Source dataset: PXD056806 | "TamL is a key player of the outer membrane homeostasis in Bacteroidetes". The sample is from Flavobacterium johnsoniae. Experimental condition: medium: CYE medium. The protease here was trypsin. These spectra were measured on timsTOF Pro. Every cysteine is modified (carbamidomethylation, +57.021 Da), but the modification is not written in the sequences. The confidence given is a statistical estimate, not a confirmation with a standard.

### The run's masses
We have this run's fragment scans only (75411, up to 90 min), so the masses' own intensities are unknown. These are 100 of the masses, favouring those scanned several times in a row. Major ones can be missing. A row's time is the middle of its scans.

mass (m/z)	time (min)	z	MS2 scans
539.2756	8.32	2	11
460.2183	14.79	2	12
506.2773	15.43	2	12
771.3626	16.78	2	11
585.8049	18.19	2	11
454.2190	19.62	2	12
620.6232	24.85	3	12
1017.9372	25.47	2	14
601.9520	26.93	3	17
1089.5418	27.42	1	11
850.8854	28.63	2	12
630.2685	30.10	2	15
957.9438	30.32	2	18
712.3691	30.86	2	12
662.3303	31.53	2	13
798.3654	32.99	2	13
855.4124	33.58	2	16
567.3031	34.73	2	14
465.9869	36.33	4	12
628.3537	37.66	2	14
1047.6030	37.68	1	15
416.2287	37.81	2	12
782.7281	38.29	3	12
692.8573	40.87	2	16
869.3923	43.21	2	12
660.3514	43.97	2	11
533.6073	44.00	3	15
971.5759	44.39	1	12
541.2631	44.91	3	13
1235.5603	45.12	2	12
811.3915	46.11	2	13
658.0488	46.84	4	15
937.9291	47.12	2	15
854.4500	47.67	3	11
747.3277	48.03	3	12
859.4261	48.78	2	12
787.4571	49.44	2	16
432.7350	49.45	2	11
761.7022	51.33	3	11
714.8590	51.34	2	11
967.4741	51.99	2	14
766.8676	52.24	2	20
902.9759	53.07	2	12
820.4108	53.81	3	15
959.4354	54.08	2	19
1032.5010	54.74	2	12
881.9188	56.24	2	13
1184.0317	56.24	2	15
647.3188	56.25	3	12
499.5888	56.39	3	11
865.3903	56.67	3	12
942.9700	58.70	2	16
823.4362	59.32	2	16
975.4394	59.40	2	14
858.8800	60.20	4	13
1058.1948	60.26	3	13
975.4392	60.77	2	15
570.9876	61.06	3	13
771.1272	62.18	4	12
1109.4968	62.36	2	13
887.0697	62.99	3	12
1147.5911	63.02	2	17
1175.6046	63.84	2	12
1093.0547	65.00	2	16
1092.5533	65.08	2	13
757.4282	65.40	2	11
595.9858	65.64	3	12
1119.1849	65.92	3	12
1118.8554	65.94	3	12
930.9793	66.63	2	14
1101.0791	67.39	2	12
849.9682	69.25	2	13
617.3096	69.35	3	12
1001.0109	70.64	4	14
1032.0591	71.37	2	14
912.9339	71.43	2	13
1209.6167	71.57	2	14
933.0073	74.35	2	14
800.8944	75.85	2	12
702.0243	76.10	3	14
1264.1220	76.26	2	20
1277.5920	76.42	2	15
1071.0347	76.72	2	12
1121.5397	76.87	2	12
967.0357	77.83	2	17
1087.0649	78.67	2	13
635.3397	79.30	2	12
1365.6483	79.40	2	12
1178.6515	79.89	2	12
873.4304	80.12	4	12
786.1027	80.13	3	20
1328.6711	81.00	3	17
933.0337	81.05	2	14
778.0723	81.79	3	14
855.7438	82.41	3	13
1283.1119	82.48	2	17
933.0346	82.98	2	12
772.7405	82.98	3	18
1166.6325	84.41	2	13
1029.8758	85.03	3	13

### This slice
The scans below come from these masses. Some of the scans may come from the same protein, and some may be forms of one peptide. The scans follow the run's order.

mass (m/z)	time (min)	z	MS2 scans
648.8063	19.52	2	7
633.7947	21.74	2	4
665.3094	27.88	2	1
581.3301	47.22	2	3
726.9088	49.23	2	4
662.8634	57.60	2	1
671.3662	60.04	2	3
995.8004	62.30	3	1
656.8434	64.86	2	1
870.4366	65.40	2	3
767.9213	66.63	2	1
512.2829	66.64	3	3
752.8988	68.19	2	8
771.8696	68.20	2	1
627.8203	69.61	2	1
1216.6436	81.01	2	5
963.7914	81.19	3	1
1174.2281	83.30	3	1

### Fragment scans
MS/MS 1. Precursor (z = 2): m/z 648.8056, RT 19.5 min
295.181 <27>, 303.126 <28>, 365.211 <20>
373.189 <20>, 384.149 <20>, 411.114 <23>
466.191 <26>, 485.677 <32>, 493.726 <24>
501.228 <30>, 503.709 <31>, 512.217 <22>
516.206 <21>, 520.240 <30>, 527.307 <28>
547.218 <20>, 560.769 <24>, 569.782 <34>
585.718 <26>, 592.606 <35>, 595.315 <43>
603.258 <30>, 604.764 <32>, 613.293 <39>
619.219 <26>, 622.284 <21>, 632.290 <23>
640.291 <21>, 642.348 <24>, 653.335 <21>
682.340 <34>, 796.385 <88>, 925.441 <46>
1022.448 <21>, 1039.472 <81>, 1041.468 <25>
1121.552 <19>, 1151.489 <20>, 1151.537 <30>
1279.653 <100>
Call: ASVNENSTQ[+0.9840]AFK (0.90)
Source protein: YaiO beta-barrel domain-containing protein (Fjoh_3923, A5FCY8)
Annotated peaks: y3 at 365.211; y5 at 595.315; y6 at 682.340; y7 at 796.385; y8 at 925.441; y9 at 1039.472; y9++ at 520.240; y10++ at 569.782; y11++ at 613.293; b5 at 501.228; y9-NH3 at 1022.448; y10-H2O++ at 560.769; y11-NH3++ at 604.764; precursor-NH3++ at 640.291

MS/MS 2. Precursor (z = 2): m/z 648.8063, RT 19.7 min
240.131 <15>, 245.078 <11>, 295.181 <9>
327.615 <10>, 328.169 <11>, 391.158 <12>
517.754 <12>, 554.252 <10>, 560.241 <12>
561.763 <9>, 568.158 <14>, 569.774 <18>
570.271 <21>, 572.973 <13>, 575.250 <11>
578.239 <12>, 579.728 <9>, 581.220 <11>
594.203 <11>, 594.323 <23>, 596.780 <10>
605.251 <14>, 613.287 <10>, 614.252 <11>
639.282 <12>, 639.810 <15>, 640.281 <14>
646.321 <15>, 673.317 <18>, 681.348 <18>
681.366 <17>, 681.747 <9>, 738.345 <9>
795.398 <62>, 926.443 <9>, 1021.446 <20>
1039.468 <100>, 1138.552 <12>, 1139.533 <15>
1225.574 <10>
The same precursor as scan 1 and at about the same time. A modification may sit on another residue here, which would move the fragments between the two sites. Recurring here: that scan's y9, y10++ and y11++.
Call: ASVN[+0.9840]ENSTQAFK (0.95)
Source protein: YaiO beta-barrel domain-containing protein (Fjoh_3923, A5FCY8)
Annotated peaks: y5 at 594.323; y6 at 681.348; y7 at 795.398; y9 at 1039.468; y10++ at 569.774; y11 at 1225.574; y11++ at 613.287; y9-H2O at 1021.446; b3-H2O at 240.131; precursor-H2O++ at 639.810; internal N[+0.9840]E at 245.078; y10++ iso1 at 570.271

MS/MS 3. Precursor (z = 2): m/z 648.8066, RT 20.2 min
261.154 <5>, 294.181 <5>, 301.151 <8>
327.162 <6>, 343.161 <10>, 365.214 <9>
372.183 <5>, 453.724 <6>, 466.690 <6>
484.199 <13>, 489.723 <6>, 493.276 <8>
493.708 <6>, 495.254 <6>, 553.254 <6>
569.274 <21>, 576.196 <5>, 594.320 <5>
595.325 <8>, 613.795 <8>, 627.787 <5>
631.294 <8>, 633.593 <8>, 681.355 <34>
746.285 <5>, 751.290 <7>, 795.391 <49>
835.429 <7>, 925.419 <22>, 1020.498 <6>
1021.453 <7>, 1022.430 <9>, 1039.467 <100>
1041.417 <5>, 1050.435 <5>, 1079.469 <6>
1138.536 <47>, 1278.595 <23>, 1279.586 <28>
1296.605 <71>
Same precursor as scan 2 and at about the same time. A modification may sit on another residue here, which would move the fragments between the two sites. Shared peaks include scan 2's y5, y6 and y9.
Call: ASVNEN[+0.9840]STQAFK (0.50); alternatively ASVN[+0.9840]ENSTQAFK (0.15); alternatively anything else (0.35)
Source protein: YaiO beta-barrel domain-containing protein (Fjoh_3923, A5FCY8), if the peptide is right
Annotated peaks for the first candidate: y2 at 294.181; y3 at 365.214; y4 at 493.276; y5 at 594.320; y6 at 681.355; y8 at 925.419; y9 at 1039.467; y10 at 1138.536; b4 at 372.183; y9-H2O at 1021.453; y9-NH3 at 1022.430; b5-NH3 at 484.199; precursor at 1296.605; internal SVN at 301.151; internal VNE at 343.161

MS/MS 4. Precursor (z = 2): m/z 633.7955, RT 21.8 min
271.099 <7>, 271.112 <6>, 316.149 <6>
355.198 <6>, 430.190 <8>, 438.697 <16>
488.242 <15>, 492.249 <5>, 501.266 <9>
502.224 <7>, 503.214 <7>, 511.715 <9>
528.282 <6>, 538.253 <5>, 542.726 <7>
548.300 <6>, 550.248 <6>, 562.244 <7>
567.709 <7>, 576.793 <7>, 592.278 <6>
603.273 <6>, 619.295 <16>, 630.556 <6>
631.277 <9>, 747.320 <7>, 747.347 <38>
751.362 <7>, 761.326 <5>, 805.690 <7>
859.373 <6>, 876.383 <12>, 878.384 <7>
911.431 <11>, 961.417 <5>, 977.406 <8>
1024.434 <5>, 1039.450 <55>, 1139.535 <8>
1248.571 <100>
Call: QVYEQMSEPR (0.99)
Source protein: NADH-quinone oxidoreductase subunit B (nuoB, A5FKI9)
Annotated peaks: y4 at 488.242; y5 at 619.295; y6 at 747.347; y7 at 876.383; y7++ at 438.697; y8 at 1039.450; y7-NH3 at 859.373; y7-NH3++ at 430.190; y8-NH3++ at 511.715; b4-H2O at 502.224; b4-NH3 at 503.214; b5-NH3 at 631.277; b6-H2O at 761.326; b8-H2O at 977.406

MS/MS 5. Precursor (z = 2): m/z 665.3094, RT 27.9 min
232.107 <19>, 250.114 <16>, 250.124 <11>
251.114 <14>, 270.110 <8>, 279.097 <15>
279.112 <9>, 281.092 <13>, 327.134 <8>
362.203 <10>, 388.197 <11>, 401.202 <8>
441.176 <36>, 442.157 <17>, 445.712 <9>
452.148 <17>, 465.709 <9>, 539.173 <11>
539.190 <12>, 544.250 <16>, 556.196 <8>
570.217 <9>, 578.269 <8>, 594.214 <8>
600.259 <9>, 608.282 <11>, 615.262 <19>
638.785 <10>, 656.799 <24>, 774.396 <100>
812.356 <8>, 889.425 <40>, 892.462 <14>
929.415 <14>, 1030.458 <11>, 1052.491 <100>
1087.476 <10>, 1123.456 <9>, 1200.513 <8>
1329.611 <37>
Call: NYYDPVSETNK (0.90)
Source protein: Outer membrane insertion C-terminal signal (SAMN05444388_101865, A0A1M5HI02)
Annotated peaks: y3 at 362.203; y5 at 578.269; y7 at 774.396; y8 at 889.425; y9 at 1052.491; y10++ at 608.282; b3 at 441.176; b4 at 556.196; b4-NH3 at 539.173; a2 at 250.114; precursor-NH3++ at 656.799; internal YD at 279.097; internal YY at 327.134; internal YYD at 442.157

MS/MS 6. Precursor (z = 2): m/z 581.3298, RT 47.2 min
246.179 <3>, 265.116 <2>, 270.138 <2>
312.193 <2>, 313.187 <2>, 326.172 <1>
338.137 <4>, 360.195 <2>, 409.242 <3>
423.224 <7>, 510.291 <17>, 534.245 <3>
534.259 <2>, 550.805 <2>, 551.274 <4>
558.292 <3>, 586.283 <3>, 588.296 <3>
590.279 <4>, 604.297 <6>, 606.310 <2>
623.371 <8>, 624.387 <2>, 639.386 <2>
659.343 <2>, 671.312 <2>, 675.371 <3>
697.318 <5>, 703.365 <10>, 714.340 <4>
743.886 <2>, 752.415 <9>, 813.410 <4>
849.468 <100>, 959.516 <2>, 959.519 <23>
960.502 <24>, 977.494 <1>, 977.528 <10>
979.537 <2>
Call: ALQPEITYVK (0.99)
Source protein: Outer membrane insertion C-terminal signal (SAMN05444388_101865, A0A1M5HI02)
Annotated peaks: y2 at 246.179; y3 at 409.242; y4 at 510.291; y5 at 623.371; y5++ at 312.193; y6 at 752.415; y7 at 849.468; y8 at 977.528; b3 at 313.187; y8-H2O at 959.519; y8-NH3 at 960.502; internal TY at 265.116; internal PEITY at 604.297; internal PEITYV at 703.365

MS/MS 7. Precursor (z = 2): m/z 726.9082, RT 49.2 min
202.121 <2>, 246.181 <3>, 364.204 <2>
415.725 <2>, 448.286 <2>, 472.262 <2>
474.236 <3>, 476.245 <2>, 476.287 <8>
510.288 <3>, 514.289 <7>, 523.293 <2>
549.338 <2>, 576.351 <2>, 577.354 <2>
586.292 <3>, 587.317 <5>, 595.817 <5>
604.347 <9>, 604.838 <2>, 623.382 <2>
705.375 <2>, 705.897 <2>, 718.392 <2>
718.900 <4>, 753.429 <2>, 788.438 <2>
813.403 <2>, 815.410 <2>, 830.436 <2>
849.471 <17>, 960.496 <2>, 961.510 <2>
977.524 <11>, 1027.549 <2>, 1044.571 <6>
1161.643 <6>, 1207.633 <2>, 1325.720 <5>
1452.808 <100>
Against scan 6, the neutral mass is about 291.16 Da heavier. Recurring here: that scan's y2, y4, y5, y7 and y8. Moved by the same mass: scan 6's b3 to 604.347 (b5 here).
Call: KYALQPEITYVK (0.99)
Source protein: Outer membrane insertion C-terminal signal (SAMN05444388_101865, A0A1M5HI02)
Annotated peaks: y2 at 246.181; y4 at 510.288; y5 at 623.382; y7 at 849.471; y8 at 977.524; y10 at 1161.643; b4 at 476.287; b5 at 604.347; b7 at 830.436; b7++ at 415.725; b8++ at 472.262; b9 at 1044.571; b10 at 1207.633; y8-NH3 at 960.496; b5-NH3 at 587.317; b7-NH3 at 813.403; b9-NH3 at 1027.549; b10-NH3++ at 595.817; a5 at 576.351; precursor-NH3++ at 718.392; precursor at 1452.808

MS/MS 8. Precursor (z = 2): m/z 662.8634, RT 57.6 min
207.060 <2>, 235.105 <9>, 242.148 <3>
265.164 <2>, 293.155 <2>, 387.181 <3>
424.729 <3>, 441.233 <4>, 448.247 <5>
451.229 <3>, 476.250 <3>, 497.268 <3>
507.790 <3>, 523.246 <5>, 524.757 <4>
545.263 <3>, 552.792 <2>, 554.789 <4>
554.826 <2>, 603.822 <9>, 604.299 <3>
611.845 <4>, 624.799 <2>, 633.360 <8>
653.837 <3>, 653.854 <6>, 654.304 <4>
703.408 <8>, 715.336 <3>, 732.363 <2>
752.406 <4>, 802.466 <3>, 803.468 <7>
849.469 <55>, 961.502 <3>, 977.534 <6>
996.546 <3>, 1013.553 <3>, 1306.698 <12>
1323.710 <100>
Against scan 7, the neutral mass is about 128.09 Da lighter. The peaks in common include that scan's y7 and y8. Shifted by that mass: scan 7's b5 to 476.250 (b4 here).
Call: YALQPEITYVK (0.90)
Source protein: Outer membrane insertion C-terminal signal (SAMN05444388_101865, A0A1M5HI02)
Annotated peaks: y6 at 752.406; y7 at 849.469; y8 at 977.534; b2 at 235.105; b4 at 476.250; precursor-H2O++ at 653.854; internal PEIT at 441.233; internal PEITY at 604.299

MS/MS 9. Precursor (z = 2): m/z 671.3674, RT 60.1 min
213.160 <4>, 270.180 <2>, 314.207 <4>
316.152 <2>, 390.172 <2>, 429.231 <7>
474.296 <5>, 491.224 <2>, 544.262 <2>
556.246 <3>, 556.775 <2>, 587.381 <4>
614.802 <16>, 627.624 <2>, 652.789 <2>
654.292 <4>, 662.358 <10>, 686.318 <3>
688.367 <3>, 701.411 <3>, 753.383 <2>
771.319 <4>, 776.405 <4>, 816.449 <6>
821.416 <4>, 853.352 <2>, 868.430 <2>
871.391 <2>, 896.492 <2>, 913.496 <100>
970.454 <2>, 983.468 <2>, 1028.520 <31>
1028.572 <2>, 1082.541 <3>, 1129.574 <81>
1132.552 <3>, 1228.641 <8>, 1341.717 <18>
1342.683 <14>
Call: LVTDPDNIDVLK (0.99)
Source protein: YaiO beta-barrel domain-containing protein (Fjoh_3923, A5FCY8)
Annotated peaks: y4 at 474.296; y5 at 587.381; y6 at 701.411; y7 at 816.449; y8 at 913.496; y9 at 1028.520; y10 at 1129.574; y11 at 1228.641; b2 at 213.160; b3 at 314.207; b4 at 429.231; b8 at 868.430; b9 at 983.468; b10 at 1082.541; y10-NH3++ at 556.775; precursor-H2O++ at 662.358; precursor at 1341.717; internal VTD at 316.152

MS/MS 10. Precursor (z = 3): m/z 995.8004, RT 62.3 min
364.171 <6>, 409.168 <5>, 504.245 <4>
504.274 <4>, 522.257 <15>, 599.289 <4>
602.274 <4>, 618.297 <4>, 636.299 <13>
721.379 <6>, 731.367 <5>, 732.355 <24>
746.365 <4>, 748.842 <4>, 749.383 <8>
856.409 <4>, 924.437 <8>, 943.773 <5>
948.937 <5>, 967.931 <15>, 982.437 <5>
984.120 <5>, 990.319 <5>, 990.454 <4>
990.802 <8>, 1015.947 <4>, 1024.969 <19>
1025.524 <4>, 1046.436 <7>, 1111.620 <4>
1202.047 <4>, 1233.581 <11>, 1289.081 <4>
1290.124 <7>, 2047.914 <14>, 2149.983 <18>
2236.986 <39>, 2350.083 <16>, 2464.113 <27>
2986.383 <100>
Call: SASYLNISTSNPGQAPMHYGYVEYAHK (0.90)
Source protein: YaiO beta-barrel domain-containing protein (Fjoh_3923, A5FCY8)
Annotated peaks: y16++ at 924.437; y18++ at 1024.969; y19 at 2149.983; y20 at 2236.986; y21 at 2350.083; y22 at 2464.113; b4 at 409.168; b5 at 522.257; b6 at 636.299; b7 at 749.383; y18-H2O++ at 1015.947; b5-H2O at 504.245; b6-H2O at 618.297; b7-H2O at 731.367; b7-NH3 at 732.355

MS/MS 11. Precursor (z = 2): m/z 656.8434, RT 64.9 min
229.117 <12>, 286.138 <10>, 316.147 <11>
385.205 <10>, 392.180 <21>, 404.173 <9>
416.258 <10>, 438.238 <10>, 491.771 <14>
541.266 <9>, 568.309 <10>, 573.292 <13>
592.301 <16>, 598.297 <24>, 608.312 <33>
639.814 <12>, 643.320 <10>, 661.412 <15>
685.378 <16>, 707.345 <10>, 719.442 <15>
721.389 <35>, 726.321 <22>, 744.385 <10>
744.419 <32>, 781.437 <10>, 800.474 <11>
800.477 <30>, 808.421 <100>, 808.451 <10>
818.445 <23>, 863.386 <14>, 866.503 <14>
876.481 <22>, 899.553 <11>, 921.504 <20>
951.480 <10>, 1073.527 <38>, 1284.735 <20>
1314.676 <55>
Call: LDYLSLSM[+15.9949]INK (0.99)
Source protein: Outer membrane insertion C-terminal signal (SAMN05444388_101865, A0A1M5HI02)
Annotated peaks: y6 at 721.389; y7 at 808.421; y8 at 921.504; b2 at 229.117; b3 at 392.180; b5 at 592.301; y7-CH4SO at 744.419

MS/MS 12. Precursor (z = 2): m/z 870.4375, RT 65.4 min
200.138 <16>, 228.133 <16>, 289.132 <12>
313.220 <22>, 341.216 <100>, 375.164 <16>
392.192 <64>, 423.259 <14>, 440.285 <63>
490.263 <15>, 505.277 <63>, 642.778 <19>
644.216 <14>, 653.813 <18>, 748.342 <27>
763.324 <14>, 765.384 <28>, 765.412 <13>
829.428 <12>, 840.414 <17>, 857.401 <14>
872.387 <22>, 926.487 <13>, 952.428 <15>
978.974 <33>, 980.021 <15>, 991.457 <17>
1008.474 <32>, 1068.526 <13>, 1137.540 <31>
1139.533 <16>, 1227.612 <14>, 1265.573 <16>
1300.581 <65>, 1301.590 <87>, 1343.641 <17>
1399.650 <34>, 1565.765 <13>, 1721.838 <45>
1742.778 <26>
Call: LNIVYENEPYLMNK (0.99)
Source protein: AsmA family protein (Fjoh_1548, A5FJN3)
Annotated peaks: y3 at 392.192; y4 at 505.277; y8 at 1008.474; y10 at 1300.581; y11 at 1399.650; b2 at 228.133; b3 at 341.216; b4 at 440.285; y3-NH3 at 375.164; y8-NH3 at 991.457; b4-NH3 at 423.259; a2 at 200.138; a3 at 313.220; internal NIVY at 490.263; y10 iso1 at 1301.590

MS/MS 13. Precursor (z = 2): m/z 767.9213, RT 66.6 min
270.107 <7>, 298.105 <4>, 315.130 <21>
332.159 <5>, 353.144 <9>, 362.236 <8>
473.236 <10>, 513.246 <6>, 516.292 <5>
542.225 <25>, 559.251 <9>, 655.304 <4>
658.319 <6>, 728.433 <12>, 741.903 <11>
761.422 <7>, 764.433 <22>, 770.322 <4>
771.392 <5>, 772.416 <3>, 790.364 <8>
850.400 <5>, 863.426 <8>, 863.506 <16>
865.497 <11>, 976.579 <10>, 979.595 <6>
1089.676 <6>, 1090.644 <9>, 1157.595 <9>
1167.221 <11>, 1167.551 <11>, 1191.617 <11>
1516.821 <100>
Call: QADMLLVMGTISKK (0.90)
Source protein: NADH-quinone oxidoreductase subunit B (nuoB, A5FKI9)
Annotated peaks: y3 at 362.236; y7 at 764.433; y8 at 863.506; y9 at 976.579; y10 at 1089.676; b3 at 315.130; b5 at 559.251; b7 at 771.392; b3-NH3 at 298.105; b5-NH3 at 542.225; b6-NH3 at 655.304

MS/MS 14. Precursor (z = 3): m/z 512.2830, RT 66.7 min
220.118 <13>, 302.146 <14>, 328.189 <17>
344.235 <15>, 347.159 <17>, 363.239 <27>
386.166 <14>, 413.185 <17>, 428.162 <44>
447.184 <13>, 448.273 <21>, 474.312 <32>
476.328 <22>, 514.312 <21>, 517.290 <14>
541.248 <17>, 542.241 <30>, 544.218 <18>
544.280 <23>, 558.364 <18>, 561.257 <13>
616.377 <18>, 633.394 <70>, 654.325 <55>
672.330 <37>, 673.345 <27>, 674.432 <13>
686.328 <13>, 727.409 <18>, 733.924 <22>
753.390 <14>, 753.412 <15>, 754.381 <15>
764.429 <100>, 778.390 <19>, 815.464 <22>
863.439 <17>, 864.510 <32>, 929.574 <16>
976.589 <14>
Call: QADMLLVMGTISKK (0.90)
Source protein: NADH-quinone oxidoreductase subunit B (nuoB, A5FKI9)
Annotated peaks: y6 at 633.394; y7 at 764.429; y9 at 976.589; b6 at 672.330; y3-H2O at 344.235; y5-H2O at 558.364; y6-NH3 at 616.377; b4-H2O at 428.162; b5-H2O at 541.248; b6-H2O at 654.325; b7-H2O at 753.390; b7-NH3 at 754.381

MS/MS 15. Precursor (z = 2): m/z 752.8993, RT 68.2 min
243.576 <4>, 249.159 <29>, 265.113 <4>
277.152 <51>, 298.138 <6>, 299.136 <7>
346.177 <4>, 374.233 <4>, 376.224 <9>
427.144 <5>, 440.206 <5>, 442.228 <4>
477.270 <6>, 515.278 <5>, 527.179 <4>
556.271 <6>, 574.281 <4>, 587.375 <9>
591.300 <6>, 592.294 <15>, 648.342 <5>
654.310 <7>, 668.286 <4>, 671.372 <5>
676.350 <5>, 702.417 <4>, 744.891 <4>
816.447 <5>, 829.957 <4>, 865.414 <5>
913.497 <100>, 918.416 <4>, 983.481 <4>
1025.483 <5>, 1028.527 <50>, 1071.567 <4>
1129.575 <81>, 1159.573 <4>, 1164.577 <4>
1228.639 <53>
Relative to scan 9, the neutral mass is about 163.06 Da heavier. Recurring here: that scan's y5, y7, y8, y9, y10 and y11. Moved by the same mass: scan 9's b2 to 376.224 (b3 here), b3 to 477.270 (b4 here), b4 to 592.294 (b5 here).
Call: YLVTDPDNIDVLK (0.99)
Source protein: YaiO beta-barrel domain-containing protein (Fjoh_3923, A5FCY8)
Annotated peaks: y5 at 587.375; y7 at 816.447; y8 at 913.497; y9 at 1028.527; y10 at 1129.575; y11 at 1228.639; y12++ at 671.372; b2 at 277.152; b3 at 376.224; b4 at 477.270; b5 at 592.294; b8 at 918.416; b5-H2O at 574.281; a2 at 249.159; internal NIDV at 442.228; internal PDNIDV at 654.310

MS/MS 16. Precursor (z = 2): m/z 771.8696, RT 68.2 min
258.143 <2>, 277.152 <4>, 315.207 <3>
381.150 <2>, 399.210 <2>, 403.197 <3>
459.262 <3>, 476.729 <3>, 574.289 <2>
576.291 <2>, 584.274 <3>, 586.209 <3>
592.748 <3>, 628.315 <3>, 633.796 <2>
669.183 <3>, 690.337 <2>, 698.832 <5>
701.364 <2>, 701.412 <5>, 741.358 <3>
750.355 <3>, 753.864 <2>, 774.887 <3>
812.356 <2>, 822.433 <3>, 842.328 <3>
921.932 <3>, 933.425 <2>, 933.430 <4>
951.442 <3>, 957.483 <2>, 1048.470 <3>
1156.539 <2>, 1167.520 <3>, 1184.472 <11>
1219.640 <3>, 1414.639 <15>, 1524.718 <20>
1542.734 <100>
Relative to scan 15, the neutral mass is about 37.94 Da heavier. The peaks in common include that scan's b2. Moved by the same mass, divided by the ion's charge: that scan's y8 to 951.442, y10 to 1167.520, y12++ to 690.337.
Call: YLVTDPDNIDVLK with a calcium ion in place of two protons (+37.947 Da) (unlocalised) (0.90)
Source protein: YaiO beta-barrel domain-containing protein (Fjoh_3923, A5FCY8)
Annotated peaks: y6 at 701.412; y8 at 951.442; y10 at 1167.520; y10++ at 584.274; y11++ at 633.796; y12++ at 690.337; b2 at 277.152; b7 at 842.328; b10 at 1184.472; y8-H2O at 933.430; y9-H2O at 1048.470; b4-H2O at 459.262; b5-H2O at 574.289; precursor at 1542.734

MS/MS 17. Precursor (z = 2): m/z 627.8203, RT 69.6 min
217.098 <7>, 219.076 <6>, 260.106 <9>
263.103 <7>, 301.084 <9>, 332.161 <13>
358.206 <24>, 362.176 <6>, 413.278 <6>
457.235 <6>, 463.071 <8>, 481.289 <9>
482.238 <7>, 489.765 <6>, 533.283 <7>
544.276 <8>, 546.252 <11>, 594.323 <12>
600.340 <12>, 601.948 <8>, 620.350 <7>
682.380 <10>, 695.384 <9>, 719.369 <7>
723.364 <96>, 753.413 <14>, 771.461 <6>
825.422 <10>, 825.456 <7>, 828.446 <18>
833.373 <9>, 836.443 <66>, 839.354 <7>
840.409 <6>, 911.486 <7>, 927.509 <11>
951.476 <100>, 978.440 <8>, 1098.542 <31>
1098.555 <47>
Call: GVFDLENGYLK (0.99)
Source protein: AsmA family protein (Fjoh_1548, A5FJN3)
Annotated peaks: y5 at 594.323; y6 at 723.364; y7 at 836.443; y8 at 951.476; y9 at 1098.542; internal FD at 263.103

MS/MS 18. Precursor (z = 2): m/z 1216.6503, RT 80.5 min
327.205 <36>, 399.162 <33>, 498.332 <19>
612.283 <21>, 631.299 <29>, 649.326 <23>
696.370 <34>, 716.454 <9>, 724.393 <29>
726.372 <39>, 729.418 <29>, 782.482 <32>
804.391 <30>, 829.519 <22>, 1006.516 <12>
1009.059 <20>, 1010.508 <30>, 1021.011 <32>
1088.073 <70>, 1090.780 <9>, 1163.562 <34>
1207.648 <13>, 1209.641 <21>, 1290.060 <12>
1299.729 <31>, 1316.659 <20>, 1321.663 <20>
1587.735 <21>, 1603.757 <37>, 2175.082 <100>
Call: VINLLYIDQLNQDYDNPILR (0.60); alternatively anything else (0.40)
Source protein: Transporter, SSS family (SAMN05444388_11019, A0A1M5SIZ8), if the peptide is right
Annotated peaks: y4 at 498.332; y13 at 1603.757; b3 at 327.205; b7 at 829.519; b11 at 1299.729; precursor-H2O++ at 1207.648

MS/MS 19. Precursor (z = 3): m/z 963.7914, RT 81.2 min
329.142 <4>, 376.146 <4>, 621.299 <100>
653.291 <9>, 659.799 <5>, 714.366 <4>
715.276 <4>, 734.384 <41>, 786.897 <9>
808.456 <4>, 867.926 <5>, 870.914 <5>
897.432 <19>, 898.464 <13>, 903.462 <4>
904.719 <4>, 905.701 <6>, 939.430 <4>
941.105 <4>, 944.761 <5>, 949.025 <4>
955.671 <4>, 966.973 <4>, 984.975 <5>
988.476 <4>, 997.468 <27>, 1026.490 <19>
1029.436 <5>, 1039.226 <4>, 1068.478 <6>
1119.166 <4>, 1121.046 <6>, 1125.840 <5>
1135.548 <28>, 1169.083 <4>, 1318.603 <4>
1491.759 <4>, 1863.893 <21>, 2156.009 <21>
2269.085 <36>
Call: GDSFFVRPIFLYEYEEYLPGEYR (0.90)
Source protein: YaiO beta-barrel domain-containing protein (Fjoh_3923, A5FCY8)
Annotated peaks: y5 at 621.299; y6 at 734.384; y7 at 897.432; y8 at 1026.490; y10 at 1318.603; y10++ at 659.799; b6 at 653.291; b14++ at 867.926; b15 at 1863.893; b17 at 2156.009; b18 at 2269.085; b16-NH3++ at 988.476

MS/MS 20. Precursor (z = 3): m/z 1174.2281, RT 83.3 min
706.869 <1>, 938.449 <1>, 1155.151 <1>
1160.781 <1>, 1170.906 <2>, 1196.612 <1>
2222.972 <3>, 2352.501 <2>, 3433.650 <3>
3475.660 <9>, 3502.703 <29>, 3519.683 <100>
Call: not identified

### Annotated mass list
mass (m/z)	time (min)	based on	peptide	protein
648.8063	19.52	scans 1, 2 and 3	ASVN[+0.9840]ENSTQAFK	YaiO beta-barrel domain-containing protein (A5FCY8)
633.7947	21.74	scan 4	QVYEQMSEPR	nuoB
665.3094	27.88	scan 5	NYYDPVSETNK	Outer membrane insertion C-terminal signal (A0A1M5HI02)
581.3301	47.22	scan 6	ALQPEITYVK	Outer membrane insertion C-terminal signal (A0A1M5HI02)
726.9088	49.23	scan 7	KYALQPEITYVK	Outer membrane insertion C-terminal signal (A0A1M5HI02)
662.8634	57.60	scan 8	YALQPEITYVK	Outer membrane insertion C-terminal signal (A0A1M5HI02)
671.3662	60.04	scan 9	LVTDPDNIDVLK	YaiO beta-barrel domain-containing protein (A5FCY8)
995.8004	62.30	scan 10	SASYLNISTSNPGQAPMHYGYVEYAHK	YaiO beta-barrel domain-containing protein (A5FCY8)
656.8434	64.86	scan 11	LDYLSLSM[+15.9949]INK	Outer membrane insertion C-terminal signal (A0A1M5HI02)
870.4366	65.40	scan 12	LNIVYENEPYLMNK	AsmA family protein (A5FJN3)
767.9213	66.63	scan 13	QADMLLVMGTISKK	nuoB
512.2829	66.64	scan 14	QADMLLVMGTISKK	nuoB
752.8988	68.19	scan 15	YLVTDPDNIDVLK	YaiO beta-barrel domain-containing protein (A5FCY8)
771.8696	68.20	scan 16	YLVTDPDNIDVLK with a calcium ion in place of two protons (+37.947 Da) (unlocalised)	YaiO beta-barrel domain-containing protein (A5FCY8)
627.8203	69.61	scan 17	GVFDLENGYLK	AsmA family protein (A5FJN3)
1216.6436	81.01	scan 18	VINLLYIDQLNQDYDNPILR (uncertain)	Transporter, SSS family (A0A1M5SIZ8), if the peptide is right
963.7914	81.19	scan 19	GDSFFVRPIFLYEYEEYLPGEYR	YaiO beta-barrel domain-containing protein (A5FCY8)
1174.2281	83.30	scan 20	unlabelled	-

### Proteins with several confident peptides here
- Scans 1, 2, 9, 10, 15, 16 and 19: 5 peptides of YaiO beta-barrel domain-containing protein (Fjoh_3923, A5FCY8). These scans cover residues 118-130, 152-163, 178-204 and 369-391 of its 404 residues. Scan 3 may belong here too.
- Scans 4, 13 and 14: 2 peptides of NADH-quinone oxidoreductase subunit B (nuoB, A5FKI9). These scans cover residues 75-88 and 95-104 of its 182 residues.
- Scans 5, 6, 7, 8 and 11: 5 peptides of Outer membrane insertion C-terminal signal (SAMN05444388_101865, A0A1M5HI02). These scans cover residues 62-73, 82-92 and 100-110 of its 205 residues.
- Scans 12 and 17: 2 peptides of AsmA family protein (Fjoh_1548, A5FJN3). These scans cover residues 208-221 and 441-451 of its 919 residues.